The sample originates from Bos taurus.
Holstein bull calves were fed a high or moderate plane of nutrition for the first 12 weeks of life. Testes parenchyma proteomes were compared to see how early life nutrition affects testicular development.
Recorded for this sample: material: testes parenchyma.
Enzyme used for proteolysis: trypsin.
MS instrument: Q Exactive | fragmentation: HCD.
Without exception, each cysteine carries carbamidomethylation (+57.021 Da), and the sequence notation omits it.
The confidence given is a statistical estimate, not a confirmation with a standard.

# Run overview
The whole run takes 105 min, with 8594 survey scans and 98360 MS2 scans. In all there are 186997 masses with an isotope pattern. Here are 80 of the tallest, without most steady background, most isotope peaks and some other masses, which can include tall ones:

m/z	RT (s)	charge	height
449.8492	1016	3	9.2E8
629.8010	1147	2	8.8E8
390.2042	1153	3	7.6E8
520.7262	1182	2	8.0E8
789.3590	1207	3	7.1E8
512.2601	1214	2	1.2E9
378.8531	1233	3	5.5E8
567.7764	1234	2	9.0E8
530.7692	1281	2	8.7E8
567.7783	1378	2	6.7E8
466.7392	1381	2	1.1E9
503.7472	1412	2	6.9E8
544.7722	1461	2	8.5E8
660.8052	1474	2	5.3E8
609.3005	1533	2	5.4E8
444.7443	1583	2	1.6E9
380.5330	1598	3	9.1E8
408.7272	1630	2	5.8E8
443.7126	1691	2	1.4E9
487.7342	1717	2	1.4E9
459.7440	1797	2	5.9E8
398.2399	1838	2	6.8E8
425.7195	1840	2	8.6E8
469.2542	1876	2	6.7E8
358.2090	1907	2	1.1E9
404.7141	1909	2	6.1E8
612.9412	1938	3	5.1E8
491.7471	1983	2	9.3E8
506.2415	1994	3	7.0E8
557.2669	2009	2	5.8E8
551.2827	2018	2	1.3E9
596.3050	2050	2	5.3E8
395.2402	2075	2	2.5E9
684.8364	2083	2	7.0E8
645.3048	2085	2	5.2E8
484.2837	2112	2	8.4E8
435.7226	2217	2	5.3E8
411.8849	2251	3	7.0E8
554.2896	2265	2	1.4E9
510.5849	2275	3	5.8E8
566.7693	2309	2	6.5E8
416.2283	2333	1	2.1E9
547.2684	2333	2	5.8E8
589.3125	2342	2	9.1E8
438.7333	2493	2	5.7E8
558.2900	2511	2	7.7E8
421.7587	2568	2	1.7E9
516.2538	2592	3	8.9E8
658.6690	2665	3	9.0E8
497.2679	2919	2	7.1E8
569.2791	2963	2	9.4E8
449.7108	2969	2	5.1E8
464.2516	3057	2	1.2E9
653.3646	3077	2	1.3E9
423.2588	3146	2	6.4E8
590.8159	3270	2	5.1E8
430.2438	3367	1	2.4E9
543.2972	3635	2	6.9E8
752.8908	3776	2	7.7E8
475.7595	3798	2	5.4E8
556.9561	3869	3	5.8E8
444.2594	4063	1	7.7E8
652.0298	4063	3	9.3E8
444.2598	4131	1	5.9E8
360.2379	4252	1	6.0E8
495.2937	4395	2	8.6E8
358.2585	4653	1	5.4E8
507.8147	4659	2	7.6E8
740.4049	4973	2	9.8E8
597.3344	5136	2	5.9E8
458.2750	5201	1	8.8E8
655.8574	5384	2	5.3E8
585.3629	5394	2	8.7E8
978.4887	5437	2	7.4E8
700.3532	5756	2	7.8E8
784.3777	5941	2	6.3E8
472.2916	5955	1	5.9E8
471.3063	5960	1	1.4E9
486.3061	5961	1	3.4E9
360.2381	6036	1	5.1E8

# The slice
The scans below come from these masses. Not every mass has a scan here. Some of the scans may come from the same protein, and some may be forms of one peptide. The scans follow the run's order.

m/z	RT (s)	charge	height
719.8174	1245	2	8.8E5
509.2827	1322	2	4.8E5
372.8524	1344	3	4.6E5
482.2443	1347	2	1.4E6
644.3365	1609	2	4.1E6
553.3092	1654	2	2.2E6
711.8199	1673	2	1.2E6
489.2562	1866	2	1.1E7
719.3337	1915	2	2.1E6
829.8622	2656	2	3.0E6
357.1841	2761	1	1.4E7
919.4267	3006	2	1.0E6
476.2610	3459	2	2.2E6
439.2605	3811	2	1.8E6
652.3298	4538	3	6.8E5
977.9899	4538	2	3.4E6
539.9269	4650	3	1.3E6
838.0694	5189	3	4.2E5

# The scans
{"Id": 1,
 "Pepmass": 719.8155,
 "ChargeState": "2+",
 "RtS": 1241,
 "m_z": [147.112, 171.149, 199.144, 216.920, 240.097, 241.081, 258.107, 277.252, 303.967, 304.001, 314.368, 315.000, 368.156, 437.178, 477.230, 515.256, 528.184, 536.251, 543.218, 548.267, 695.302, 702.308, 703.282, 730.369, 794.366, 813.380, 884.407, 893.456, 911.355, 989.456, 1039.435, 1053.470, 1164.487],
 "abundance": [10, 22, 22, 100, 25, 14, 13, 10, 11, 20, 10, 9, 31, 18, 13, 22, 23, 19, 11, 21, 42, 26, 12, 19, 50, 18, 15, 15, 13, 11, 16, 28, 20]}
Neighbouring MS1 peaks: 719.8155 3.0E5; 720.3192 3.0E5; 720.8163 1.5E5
Proposed peptide: EQQCVVM[+15.9949]AENSK [0.90]
Protein: Plasminogen (PLG, P06868)
Fragment matches: {"147.112": "y(1)", "171.149": "int(VV-CO)", "199.144": "int(VV)", "240.097": "b(2)-H2O", "241.081": "b(2)-NH3", "258.107": "b(2)", "368.156": "b(3)-H2O", "477.230": "y(4)", "528.184": "b(4)-H2O", "548.267": "y(5)", "695.302": "y(6)", "730.369": "y(7)-CH4SO", "794.366": "y(7)", "1053.470": "y(9)"}

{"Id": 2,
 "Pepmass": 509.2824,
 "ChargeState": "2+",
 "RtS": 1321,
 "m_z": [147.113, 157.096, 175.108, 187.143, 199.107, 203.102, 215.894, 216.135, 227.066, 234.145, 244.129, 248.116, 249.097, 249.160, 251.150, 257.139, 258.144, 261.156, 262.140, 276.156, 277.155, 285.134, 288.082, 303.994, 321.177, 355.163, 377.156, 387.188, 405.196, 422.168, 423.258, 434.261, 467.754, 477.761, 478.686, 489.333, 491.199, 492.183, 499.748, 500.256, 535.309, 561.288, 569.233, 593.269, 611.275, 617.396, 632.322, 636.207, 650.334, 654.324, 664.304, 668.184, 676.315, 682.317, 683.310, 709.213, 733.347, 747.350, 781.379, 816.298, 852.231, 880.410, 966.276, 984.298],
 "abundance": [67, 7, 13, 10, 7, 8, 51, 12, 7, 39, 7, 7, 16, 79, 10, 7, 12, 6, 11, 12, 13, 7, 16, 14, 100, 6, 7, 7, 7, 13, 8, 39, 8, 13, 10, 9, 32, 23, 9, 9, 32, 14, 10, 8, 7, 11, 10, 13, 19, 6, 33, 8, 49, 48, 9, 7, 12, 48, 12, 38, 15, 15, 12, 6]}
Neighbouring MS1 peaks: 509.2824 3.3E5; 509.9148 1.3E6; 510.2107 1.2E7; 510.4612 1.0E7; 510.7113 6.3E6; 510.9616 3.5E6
Proposed peptide: GDDLQTIKK [0.90]
Protein: Heterogeneous nuclear ribonucleoprotein C (C1/C2) (HNRPC, Q3SX47)
Fragment matches: {"147.113": "y(1)", "288.082": "b(3)", "423.258": "y(7)++", "489.333": "y(4)", "617.396": "y(5)"}

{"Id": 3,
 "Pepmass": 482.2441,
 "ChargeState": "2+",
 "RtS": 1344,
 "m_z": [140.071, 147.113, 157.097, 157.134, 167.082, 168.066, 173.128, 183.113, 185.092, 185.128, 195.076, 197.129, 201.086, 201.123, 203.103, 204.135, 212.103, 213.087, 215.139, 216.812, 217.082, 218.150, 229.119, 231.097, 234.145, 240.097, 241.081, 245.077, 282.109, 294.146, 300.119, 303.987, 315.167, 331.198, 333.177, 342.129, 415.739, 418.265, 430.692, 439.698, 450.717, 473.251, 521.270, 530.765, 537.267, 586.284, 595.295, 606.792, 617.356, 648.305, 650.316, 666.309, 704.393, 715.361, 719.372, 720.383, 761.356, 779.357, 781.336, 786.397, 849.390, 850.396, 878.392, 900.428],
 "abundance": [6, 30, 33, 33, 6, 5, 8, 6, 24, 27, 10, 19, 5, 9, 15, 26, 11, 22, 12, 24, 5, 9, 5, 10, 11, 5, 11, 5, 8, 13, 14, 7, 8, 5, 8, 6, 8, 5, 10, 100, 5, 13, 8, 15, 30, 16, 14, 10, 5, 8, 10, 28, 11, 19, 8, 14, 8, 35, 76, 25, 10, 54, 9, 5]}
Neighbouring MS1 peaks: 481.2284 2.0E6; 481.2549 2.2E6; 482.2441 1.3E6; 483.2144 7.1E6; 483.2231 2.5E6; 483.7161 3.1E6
Proposed peptide: IAEENIM[+15.9949]K [0.99]
Protein: Family with sequence similarity 50 member A (FAM50A, E1BDX9)
Fragment matches: {"147.113": "y(1)", "157.134": "a(2)", "185.128": "b(2)", "294.146": "y(2)", "521.270": "y(4)", "650.316": "y(5)", "715.361": "y(6)-CH4SO", "761.356": "y(6)-H2O", "779.357": "y(6)", "786.397": "y(7)-CH4SO", "850.396": "y(7)"}

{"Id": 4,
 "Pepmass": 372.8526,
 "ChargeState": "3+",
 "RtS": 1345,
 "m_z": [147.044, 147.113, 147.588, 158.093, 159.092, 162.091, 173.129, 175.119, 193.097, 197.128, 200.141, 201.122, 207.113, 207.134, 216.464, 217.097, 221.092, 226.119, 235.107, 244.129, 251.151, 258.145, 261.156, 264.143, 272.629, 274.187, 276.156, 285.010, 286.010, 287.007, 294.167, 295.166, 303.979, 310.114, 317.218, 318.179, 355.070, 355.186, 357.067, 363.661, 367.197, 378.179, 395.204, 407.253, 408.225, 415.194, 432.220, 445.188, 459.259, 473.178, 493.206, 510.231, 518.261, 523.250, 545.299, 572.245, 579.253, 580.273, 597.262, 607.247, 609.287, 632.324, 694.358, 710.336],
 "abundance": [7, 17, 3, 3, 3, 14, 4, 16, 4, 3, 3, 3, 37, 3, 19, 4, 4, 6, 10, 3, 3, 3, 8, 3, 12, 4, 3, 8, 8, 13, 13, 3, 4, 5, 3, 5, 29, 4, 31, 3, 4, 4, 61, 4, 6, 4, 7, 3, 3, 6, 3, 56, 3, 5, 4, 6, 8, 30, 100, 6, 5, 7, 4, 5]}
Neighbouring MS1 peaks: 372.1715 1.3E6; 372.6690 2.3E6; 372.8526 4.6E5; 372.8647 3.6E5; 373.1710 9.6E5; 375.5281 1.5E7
Proposed peptide: GDHYVLNGNK [0.90]
Protein: Isovaleryl-CoA dehydrogenase, mitochondrial (IVD, Q3SZI8)
Fragment matches: {"147.113": "y(1)", "244.129": "y(2)-NH3", "261.156": "y(2)", "310.114": "b(3)", "318.179": "y(3)", "415.194": "y(4)-NH3", "432.220": "y(4)", "473.178": "b(4)", "545.299": "y(5)", "572.245": "b(5)"}

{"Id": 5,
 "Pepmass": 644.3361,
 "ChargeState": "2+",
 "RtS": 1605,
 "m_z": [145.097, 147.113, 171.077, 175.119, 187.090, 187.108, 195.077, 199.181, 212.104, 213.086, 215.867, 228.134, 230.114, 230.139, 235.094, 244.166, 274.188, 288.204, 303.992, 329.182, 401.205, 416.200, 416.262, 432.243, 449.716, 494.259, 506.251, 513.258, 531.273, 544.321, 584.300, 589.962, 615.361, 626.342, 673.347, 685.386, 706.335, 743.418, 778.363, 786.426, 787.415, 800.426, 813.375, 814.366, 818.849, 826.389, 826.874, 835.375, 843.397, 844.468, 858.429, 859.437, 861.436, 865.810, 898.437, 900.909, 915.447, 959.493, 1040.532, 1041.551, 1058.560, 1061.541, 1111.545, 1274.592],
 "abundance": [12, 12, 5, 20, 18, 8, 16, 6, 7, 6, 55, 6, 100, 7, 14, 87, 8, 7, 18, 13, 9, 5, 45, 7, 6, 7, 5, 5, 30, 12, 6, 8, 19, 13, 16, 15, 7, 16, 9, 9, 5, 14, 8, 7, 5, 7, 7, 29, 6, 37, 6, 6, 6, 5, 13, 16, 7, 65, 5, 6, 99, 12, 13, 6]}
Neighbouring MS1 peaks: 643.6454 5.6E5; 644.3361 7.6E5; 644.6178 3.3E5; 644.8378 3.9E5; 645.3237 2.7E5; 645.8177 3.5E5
Proposed peptide: TQVDTQAQQLR [0.99]
Protein: Apolipoprotein A-IV (APOA4, Q32PJ2)
Fragment matches: {"175.119": "y(1)", "212.104": "b(2)-H2O", "213.086": "b(2)-NH3", "228.134": "int(QV)", "230.114": "b(2)", "288.204": "y(2)", "329.182": "b(3)", "416.262": "y(3)", "544.321": "y(4)", "615.361": "y(5)", "743.418": "y(6)", "844.468": "y(7)", "959.493": "y(8)", "1058.560": "y(9)"}

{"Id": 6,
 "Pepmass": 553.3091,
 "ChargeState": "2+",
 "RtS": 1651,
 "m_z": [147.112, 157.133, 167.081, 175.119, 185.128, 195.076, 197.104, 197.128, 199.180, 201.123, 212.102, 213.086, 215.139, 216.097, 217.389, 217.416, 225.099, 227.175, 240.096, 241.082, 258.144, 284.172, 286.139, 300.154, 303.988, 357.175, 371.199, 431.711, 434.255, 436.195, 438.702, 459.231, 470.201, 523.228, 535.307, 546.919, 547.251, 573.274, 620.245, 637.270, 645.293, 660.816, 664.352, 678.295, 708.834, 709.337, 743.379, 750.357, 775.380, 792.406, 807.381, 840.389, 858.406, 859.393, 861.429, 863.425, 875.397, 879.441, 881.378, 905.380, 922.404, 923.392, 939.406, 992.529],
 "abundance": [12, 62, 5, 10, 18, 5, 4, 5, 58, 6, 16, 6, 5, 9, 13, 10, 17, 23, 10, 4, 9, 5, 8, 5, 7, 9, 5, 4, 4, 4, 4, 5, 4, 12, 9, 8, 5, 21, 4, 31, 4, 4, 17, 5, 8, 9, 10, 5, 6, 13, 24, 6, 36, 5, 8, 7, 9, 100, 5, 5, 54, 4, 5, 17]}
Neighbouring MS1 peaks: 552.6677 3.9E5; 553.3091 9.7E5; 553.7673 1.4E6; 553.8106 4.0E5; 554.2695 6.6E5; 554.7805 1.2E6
Proposed peptide: ILSQETSTVK [0.99]
Protein: Nibrin (NBN, F6PSE2)
Fragment matches: {"147.112": "y(1)", "199.180": "a(2)", "227.175": "b(2)", "431.711": "y(8)-NH3++", "434.255": "y(4)", "535.307": "y(5)", "664.352": "y(6)", "775.380": "y(7)-NH3", "792.406": "y(7)", "861.429": "y(8)-H2O", "879.441": "y(8)", "992.529": "y(9)"}
Likely co-fragmented peptide: AIDGLNSNM[+15.9949]R/2 at m/z 553.77, with y(1) 175.119, b(2) 185.128, b(3) 300.154, b(4) 357.175, y(3) 436.195, y(4) 523.228, y(5) 637.270, y(6) 750.357, y(7) 807.381, y(8) 922.404

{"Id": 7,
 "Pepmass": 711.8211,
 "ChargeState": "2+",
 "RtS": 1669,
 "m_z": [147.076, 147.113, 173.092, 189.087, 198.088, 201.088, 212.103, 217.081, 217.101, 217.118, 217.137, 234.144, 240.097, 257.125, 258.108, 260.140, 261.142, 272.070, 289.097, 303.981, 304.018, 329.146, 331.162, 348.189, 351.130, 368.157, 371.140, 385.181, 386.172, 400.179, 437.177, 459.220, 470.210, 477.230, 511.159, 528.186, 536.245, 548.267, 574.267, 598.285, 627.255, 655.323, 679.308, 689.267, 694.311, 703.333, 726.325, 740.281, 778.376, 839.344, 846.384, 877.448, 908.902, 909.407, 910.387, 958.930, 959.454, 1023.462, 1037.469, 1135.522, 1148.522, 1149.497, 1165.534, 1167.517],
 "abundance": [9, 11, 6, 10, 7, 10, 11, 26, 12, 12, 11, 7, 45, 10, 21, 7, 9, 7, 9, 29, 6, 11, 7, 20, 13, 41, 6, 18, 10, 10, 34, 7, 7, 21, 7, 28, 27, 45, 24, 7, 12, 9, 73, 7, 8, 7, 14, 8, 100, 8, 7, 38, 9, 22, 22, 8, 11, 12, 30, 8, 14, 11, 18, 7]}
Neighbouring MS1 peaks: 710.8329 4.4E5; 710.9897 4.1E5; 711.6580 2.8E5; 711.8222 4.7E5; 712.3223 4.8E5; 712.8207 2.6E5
Compared with scan 1, this peptide measures about 15.99 Da lighter. Recurring here: that scan's b(2), y(1), y(4) and y(5). Moved by the same mass: that scan's y(6) to 679.308, y(7) to 778.376, y(9) to 1037.469.
Proposed peptide: EQQCVVMAENSK [0.99]
Protein: Plasminogen (PLG, P06868)
Fragment matches: {"147.113": "y(1)", "173.092": "int(AE-CO)", "201.088": "int(AE)", "217.118": "y(2)-NH3", "234.144": "y(2)", "240.097": "b(2)-H2O", "257.125": "int(QQ)", "258.108": "b(2)", "289.097": "int(QC)", "331.162": "y(3)-NH3", "348.189": "y(3)", "368.157": "b(3)-H2O", "386.172": "b(3)", "459.220": "y(4)-H2O", "477.230": "y(4)", "528.186": "b(4)-H2O", "548.267": "y(5)", "574.267": "y(10)-H2O++", "627.255": "b(5)-H2O", "679.308": "y(6)", "726.325": "b(6)-H2O", "778.376": "y(7)", "877.448": "y(8)", "1037.469": "y(9)", "1165.534": "y(10)"}

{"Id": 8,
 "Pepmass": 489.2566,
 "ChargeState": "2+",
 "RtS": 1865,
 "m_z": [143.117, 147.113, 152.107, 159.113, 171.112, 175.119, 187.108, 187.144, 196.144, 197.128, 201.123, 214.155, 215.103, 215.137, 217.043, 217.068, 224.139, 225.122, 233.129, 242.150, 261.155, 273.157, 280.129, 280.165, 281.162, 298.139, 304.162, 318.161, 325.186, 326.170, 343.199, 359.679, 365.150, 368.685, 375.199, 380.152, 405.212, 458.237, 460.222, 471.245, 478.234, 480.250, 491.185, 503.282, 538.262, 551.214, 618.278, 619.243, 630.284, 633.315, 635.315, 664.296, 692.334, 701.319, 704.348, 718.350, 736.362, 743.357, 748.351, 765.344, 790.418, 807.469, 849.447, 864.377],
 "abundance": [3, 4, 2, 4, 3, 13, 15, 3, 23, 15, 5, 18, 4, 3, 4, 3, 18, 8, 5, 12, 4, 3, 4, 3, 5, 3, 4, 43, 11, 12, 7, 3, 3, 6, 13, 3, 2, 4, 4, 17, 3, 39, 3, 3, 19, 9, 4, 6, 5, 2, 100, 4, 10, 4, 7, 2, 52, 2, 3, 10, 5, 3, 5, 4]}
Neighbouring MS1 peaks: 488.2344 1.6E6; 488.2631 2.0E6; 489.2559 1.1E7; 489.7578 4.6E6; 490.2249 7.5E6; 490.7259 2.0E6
Proposed peptide: QLTPYAER [0.99]
Protein: a variant or close relative of Apolipoprotein A-IV (APOA4, Q32PJ2)
Fragment matches: {"175.119": "y(1)", "214.155": "a(2)", "224.139": "b(2)-H2O", "225.122": "b(2)-NH3", "242.150": "b(2)", "304.162": "y(2)", "318.161": "y(5)++", "325.186": "b(3)-H2O", "326.170": "b(3)-NH3", "343.199": "b(3)", "359.679": "y(6)-H2O++", "368.685": "y(6)++", "375.199": "y(3)", "480.250": "precursor-H2O++", "538.262": "y(4)", "635.315": "y(5)", "718.350": "y(6)-H2O", "736.362": "y(6)", "849.447": "y(7)"}

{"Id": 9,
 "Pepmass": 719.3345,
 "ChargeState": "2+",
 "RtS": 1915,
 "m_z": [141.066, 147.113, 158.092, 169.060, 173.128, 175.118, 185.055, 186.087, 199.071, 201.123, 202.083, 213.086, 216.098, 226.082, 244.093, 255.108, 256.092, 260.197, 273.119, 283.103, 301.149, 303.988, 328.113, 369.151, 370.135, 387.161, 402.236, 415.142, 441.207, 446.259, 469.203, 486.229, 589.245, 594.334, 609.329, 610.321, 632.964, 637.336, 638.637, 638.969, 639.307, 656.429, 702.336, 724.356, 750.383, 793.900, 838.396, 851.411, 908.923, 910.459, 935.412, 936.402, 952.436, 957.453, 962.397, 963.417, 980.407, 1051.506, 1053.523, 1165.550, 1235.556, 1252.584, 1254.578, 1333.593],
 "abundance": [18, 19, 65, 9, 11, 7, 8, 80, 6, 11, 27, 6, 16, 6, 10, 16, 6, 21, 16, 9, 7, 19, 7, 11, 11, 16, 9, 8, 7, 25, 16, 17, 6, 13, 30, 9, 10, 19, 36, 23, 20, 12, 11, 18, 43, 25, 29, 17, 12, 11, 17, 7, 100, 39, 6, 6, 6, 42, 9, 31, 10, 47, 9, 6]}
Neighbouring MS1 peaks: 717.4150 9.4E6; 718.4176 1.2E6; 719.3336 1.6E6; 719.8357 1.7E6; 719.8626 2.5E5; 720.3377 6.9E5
Proposed peptide: NASNVNNDYGELK [0.99]
Protein: Nibrin (NBN, F6PSE2)
Fragment matches: {"147.113": "y(1)", "158.092": "a(2)", "169.060": "b(2)-NH3", "186.087": "b(2)", "202.083": "int(SN)", "255.108": "b(3)-H2O", "256.092": "b(3)-NH3", "260.197": "y(2)", "273.119": "b(3)", "301.149": "int(SNV)", "369.151": "b(4)-H2O", "370.135": "b(4)-NH3", "387.161": "b(4)", "446.259": "y(4)", "469.203": "b(5)-NH3", "486.229": "b(5)", "609.329": "y(5)", "724.356": "y(6)", "838.396": "y(7)", "935.412": "y(8)-NH3", "952.436": "y(8)", "1051.506": "y(9)", "1165.550": "y(10)", "1235.556": "y(11)-NH3", "1252.584": "y(11)"}

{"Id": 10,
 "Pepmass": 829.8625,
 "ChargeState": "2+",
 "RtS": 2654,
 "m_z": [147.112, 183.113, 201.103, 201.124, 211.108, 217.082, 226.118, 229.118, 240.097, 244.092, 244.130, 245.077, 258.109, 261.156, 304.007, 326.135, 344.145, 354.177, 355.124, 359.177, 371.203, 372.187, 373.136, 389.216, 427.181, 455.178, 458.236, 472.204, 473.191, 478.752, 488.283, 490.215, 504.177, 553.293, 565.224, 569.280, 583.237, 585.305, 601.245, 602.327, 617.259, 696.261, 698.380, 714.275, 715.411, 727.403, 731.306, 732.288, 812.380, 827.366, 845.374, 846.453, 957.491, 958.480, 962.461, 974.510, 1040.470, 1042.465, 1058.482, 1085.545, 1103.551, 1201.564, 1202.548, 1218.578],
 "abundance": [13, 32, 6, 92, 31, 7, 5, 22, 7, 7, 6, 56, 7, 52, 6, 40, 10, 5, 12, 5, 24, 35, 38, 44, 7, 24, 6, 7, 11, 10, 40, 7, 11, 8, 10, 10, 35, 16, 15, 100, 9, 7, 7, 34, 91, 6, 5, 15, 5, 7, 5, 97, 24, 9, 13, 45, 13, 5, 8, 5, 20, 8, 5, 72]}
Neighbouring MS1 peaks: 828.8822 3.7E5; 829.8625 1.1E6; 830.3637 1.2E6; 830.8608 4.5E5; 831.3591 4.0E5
Proposed peptide: not identified

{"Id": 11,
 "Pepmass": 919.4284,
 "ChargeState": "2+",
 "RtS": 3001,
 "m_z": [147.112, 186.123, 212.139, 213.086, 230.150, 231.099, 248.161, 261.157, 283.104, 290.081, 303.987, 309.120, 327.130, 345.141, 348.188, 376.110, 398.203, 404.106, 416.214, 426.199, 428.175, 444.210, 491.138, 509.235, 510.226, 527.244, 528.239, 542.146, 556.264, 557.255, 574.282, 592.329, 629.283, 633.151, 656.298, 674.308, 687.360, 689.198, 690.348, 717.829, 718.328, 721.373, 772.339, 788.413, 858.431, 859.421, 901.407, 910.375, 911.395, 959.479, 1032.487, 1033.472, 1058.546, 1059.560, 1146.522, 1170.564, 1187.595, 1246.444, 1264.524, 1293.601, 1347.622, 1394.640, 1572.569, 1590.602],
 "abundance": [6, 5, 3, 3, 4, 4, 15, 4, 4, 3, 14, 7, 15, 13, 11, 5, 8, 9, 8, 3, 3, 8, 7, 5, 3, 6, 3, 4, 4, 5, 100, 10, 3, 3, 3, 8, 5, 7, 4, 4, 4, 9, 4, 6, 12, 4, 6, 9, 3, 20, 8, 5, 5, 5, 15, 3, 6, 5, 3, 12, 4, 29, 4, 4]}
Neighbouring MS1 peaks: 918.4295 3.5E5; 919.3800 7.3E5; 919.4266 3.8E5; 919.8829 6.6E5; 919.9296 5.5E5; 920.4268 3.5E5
Proposed peptide: ETNVTFNDETIPESNK [0.99]
Protein: Nibrin (NBN, F6PSE2)
Fragment matches: {"147.112": "y(1)", "213.086": "b(2)-H2O", "231.099": "b(2)", "261.157": "y(2)", "327.130": "b(3)-H2O", "345.141": "b(3)", "348.188": "y(3)", "416.214": "a(4)", "426.199": "b(4)-H2O", "428.175": "int(PESN)", "444.210": "b(4)", "527.244": "b(5)-H2O", "528.239": "b(5)-NH3", "556.264": "y(5)-H2O", "557.255": "y(5)-NH3", "574.282": "y(5)", "674.308": "b(6)-H2O", "687.360": "y(6)", "788.413": "y(7)", "1032.487": "y(9)", "1146.522": "y(10)", "1293.601": "y(11)", "1394.640": "y(12)"}

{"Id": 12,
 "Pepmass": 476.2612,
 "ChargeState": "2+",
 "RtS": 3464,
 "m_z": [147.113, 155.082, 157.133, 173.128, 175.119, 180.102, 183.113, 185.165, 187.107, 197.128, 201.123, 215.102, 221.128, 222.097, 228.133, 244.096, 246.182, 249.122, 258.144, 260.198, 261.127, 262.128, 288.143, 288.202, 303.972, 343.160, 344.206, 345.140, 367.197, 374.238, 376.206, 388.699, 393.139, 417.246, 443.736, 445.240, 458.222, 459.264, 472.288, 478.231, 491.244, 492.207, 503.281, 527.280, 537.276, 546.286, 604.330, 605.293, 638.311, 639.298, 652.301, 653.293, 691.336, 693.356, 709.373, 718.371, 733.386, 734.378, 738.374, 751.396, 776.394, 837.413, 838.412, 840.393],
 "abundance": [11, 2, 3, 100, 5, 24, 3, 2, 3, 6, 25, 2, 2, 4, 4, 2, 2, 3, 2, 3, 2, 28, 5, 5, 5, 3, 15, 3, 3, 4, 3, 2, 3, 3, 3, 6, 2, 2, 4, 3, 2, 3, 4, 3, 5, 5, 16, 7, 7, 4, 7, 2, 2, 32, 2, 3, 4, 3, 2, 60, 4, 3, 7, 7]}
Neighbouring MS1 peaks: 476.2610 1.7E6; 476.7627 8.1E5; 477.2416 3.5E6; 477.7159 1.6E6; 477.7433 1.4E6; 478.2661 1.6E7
Proposed peptide: SLFTENLK [0.99]
Protein: Nibrin (NBN, F6PSE2)
Fragment matches: {"147.113": "y(1)", "173.128": "a(2)", "183.113": "b(2)-H2O", "201.123": "b(2)", "221.128": "int(FT-CO)", "228.133": "int(NL)", "249.122": "int(FT)", "260.198": "y(2)", "345.140": "int(TEN)", "367.197": "y(6)-H2O++", "374.238": "y(3)", "376.206": "y(6)++", "458.222": "int(TENL)", "492.207": "int(FTEN)", "503.281": "y(4)", "604.330": "y(5)", "733.386": "y(6)-H2O", "734.378": "y(6)-NH3", "751.396": "y(6)"}
Likely co-fragmented peptide: LM[+15.9949]FEELR/2 at m/z 477.24, with y(1) 175.119, b(2) 261.127, y(2) 288.202, y(3) 417.246, y(4) 546.286, y(5) 693.356, y(6) 840.393

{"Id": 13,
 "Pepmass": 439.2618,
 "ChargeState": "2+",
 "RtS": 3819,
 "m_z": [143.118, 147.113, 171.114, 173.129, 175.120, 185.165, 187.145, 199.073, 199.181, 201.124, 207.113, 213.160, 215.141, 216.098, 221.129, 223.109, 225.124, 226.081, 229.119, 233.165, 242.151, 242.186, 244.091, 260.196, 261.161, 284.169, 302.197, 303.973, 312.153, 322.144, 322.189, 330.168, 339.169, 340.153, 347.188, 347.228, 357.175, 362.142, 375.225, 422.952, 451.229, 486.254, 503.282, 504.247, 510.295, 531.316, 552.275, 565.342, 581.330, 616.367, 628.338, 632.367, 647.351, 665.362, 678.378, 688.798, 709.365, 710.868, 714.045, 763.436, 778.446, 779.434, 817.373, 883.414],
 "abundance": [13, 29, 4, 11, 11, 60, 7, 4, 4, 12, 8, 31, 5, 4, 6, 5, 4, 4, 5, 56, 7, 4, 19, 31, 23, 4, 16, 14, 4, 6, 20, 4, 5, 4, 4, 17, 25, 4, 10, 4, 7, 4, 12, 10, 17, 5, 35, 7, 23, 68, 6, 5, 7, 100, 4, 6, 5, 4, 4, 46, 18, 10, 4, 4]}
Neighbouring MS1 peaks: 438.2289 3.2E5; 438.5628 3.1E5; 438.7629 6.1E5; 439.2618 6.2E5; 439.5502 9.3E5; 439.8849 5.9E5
Proposed peptide: VLLTEFR [0.99]
Protein: Nibrin (NBN, F6PSE2)
Fragment matches: {"175.120": "y(1)", "185.165": "a(2)", "213.160": "b(2)", "322.189": "y(2)", "451.229": "y(3)", "552.275": "y(4)", "647.351": "y(5)-H2O", "665.362": "y(5)", "778.446": "y(6)"}

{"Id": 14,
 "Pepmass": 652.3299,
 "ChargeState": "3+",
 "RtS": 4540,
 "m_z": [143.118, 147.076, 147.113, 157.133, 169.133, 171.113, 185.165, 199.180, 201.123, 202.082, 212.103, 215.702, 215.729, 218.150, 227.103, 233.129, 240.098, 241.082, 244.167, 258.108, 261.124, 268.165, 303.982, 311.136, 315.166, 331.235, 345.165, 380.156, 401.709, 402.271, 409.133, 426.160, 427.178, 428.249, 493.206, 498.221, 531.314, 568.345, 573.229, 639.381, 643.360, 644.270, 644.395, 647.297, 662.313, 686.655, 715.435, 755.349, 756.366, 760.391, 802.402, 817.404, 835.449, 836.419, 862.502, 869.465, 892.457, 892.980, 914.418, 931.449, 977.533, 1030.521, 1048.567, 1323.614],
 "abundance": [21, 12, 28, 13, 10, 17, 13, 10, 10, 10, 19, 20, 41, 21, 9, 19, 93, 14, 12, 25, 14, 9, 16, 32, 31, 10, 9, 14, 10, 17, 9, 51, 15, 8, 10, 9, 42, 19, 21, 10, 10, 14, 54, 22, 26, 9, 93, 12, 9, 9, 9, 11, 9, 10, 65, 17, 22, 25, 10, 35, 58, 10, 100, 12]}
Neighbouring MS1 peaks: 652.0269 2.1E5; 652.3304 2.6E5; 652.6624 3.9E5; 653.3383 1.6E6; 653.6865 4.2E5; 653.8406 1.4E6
Proposed peptide: NSLLPVDDAVNGLNEEQK [0.90]
Protein: Isovaleryl-CoA dehydrogenase, mitochondrial (IVD, Q3SZI8)
Fragment matches: {"147.113": "y(1)", "202.082": "b(2)", "315.166": "b(3)", "428.249": "b(4)", "647.297": "y(5)", "760.391": "y(6)", "817.404": "y(7)", "836.419": "b(8)-H2O", "914.418": "y(8)-NH3", "931.449": "y(8)", "1030.521": "y(9)"}

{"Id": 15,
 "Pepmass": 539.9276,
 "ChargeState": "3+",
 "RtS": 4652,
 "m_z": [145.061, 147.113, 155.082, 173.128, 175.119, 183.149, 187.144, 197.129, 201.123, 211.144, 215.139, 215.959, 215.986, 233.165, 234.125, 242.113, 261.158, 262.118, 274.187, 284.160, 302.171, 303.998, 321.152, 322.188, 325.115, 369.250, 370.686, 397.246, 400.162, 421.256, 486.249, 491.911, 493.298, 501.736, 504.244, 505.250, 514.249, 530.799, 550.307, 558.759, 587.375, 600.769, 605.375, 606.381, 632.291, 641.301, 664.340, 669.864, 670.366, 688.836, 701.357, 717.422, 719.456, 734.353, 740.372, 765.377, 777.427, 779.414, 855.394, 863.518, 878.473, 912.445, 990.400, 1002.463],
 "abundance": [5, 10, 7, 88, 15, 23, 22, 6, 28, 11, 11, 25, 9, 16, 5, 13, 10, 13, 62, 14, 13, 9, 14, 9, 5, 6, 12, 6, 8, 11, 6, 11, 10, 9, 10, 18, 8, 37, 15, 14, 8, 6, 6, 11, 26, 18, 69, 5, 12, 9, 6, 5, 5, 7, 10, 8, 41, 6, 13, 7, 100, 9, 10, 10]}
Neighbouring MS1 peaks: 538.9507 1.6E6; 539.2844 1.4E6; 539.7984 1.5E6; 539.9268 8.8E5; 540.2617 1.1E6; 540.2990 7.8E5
Proposed peptide: SGPLFNFDVHDDVR [0.99]
Protein: Family with sequence similarity 50 member A (FAM50A, E1BDX9)
Fragment matches: {"145.061": "b(2)", "175.119": "y(1)", "242.113": "b(3)", "274.187": "y(2)", "321.152": "y(5)++", "370.686": "y(6)++", "491.911": "y(12)+++", "501.736": "y(8)++", "504.244": "y(4)", "558.759": "y(9)++", "632.291": "y(10)++", "641.301": "y(5)", "688.836": "y(11)++", "734.353": "int(PLFNFD)", "740.372": "y(6)", "855.394": "y(7)", "1002.463": "y(8)"}
Likely co-fragmented peptide: SLTLNEVFR/2 at m/z 539.80, with b(2) 201.123, b(3) 302.171, y(2) 322.188, y(3) 421.256, y(5) 664.340, y(6) 777.427, y(7) 878.473

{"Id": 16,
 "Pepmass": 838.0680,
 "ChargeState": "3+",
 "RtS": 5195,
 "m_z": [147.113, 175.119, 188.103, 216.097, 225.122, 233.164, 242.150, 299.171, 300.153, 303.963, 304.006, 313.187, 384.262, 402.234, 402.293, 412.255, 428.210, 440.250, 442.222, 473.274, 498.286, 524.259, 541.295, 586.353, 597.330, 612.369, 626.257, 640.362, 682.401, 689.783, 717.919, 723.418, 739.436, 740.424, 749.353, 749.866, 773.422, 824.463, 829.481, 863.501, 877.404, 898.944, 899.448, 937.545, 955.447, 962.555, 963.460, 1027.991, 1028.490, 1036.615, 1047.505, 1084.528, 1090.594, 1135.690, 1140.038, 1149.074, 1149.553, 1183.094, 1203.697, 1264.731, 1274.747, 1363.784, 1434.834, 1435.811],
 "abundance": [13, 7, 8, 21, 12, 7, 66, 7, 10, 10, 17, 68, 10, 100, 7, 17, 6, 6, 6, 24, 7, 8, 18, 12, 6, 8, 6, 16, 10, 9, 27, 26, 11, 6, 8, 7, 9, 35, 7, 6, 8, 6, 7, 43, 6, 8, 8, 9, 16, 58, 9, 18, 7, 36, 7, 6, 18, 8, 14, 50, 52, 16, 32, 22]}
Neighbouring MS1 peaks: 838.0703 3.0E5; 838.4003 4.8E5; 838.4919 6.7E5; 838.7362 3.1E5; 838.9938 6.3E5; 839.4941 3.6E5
Proposed peptide: NTELEEWLRQEMEVQNQHAK [0.90]
Protein: Nibrin (NBN, F6PSE2)
Fragment matches: {"147.113": "y(1)", "188.103": "a(2)", "216.097": "b(2)", "749.353": "y(12)++", "898.944": "y(14)++", "899.448": "y(14)++ isotope", "963.460": "y(15)++", "1027.991": "y(16)++", "1028.490": "y(16)++ isotope", "1084.528": "y(9)", "1140.038": "y(18)-H2O++", "1149.074": "y(18)++"}
Likely co-fragmented peptide: LQAVEVVITHLAPGTK/2 at m/z 838.49, with b(2) 242.150, b(3) 313.187, y(4) 402.234, b(4) 412.255, y(5) 473.274, b(5) 541.295, y(6) 586.353, b(6) 640.362, y(7) 723.418, b(7) 739.436, y(8) 824.463, y(9) 937.545, y(10) 1036.615, b(12) 1274.747, y(13) 1363.784, y(14) 1434.834

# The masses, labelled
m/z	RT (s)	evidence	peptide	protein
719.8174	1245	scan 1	EQQCVVM[+15.9949]AENSK	PLG
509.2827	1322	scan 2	GDDLQTIKK	HNRPC
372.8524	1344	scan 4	GDHYVLNGNK	IVD
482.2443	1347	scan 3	IAEENIM[+15.9949]K	FAM50A
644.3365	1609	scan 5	TQVDTQAQQLR	APOA4
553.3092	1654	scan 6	ILSQETSTVK	NBN
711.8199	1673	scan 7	EQQCVVMAENSK	PLG
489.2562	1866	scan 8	QLTPYAER	a variant or close relative of APOA4
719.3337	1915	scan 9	NASNVNNDYGELK	NBN
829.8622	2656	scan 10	unlabelled	-
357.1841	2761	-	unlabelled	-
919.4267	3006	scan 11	ETNVTFNDETIPESNK	NBN
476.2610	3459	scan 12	SLFTENLK	NBN
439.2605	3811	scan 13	VLLTEFR	NBN
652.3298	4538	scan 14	NSLLPVDDAVNGLNEEQK	IVD
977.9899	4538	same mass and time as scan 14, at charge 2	NSLLPVDDAVNGLNEEQK	IVD
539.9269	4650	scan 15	SGPLFNFDVHDDVR	FAM50A
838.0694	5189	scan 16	NTELEEWLRQEMEVQNQHAK	NBN

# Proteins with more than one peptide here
- Scans 3 and 15: 2 peptides of Family with sequence similarity 50 member A (FAM50A, E1BDX9). These scans cover residues 35-42 and 276-289 of its 339 residues.
- Scans 4 and 14: 2 peptides of Isovaleryl-CoA dehydrogenase, mitochondrial (IVD, Q3SZI8). These scans cover residues 33-50 and 187-196 of its 426 residues.
- Scans 5 and 8: 2 peptides of Apolipoprotein A-IV (APOA4, Q32PJ2) or of its close relatives.
- Scans 6, 9, 11, 12, 13 and 16: 6 peptides of Nibrin (NBN, F6PSE2). These scans cover residues 450-459, 594-601, 653-668, 703-709, 720-732 and 765-784 of its 803 residues.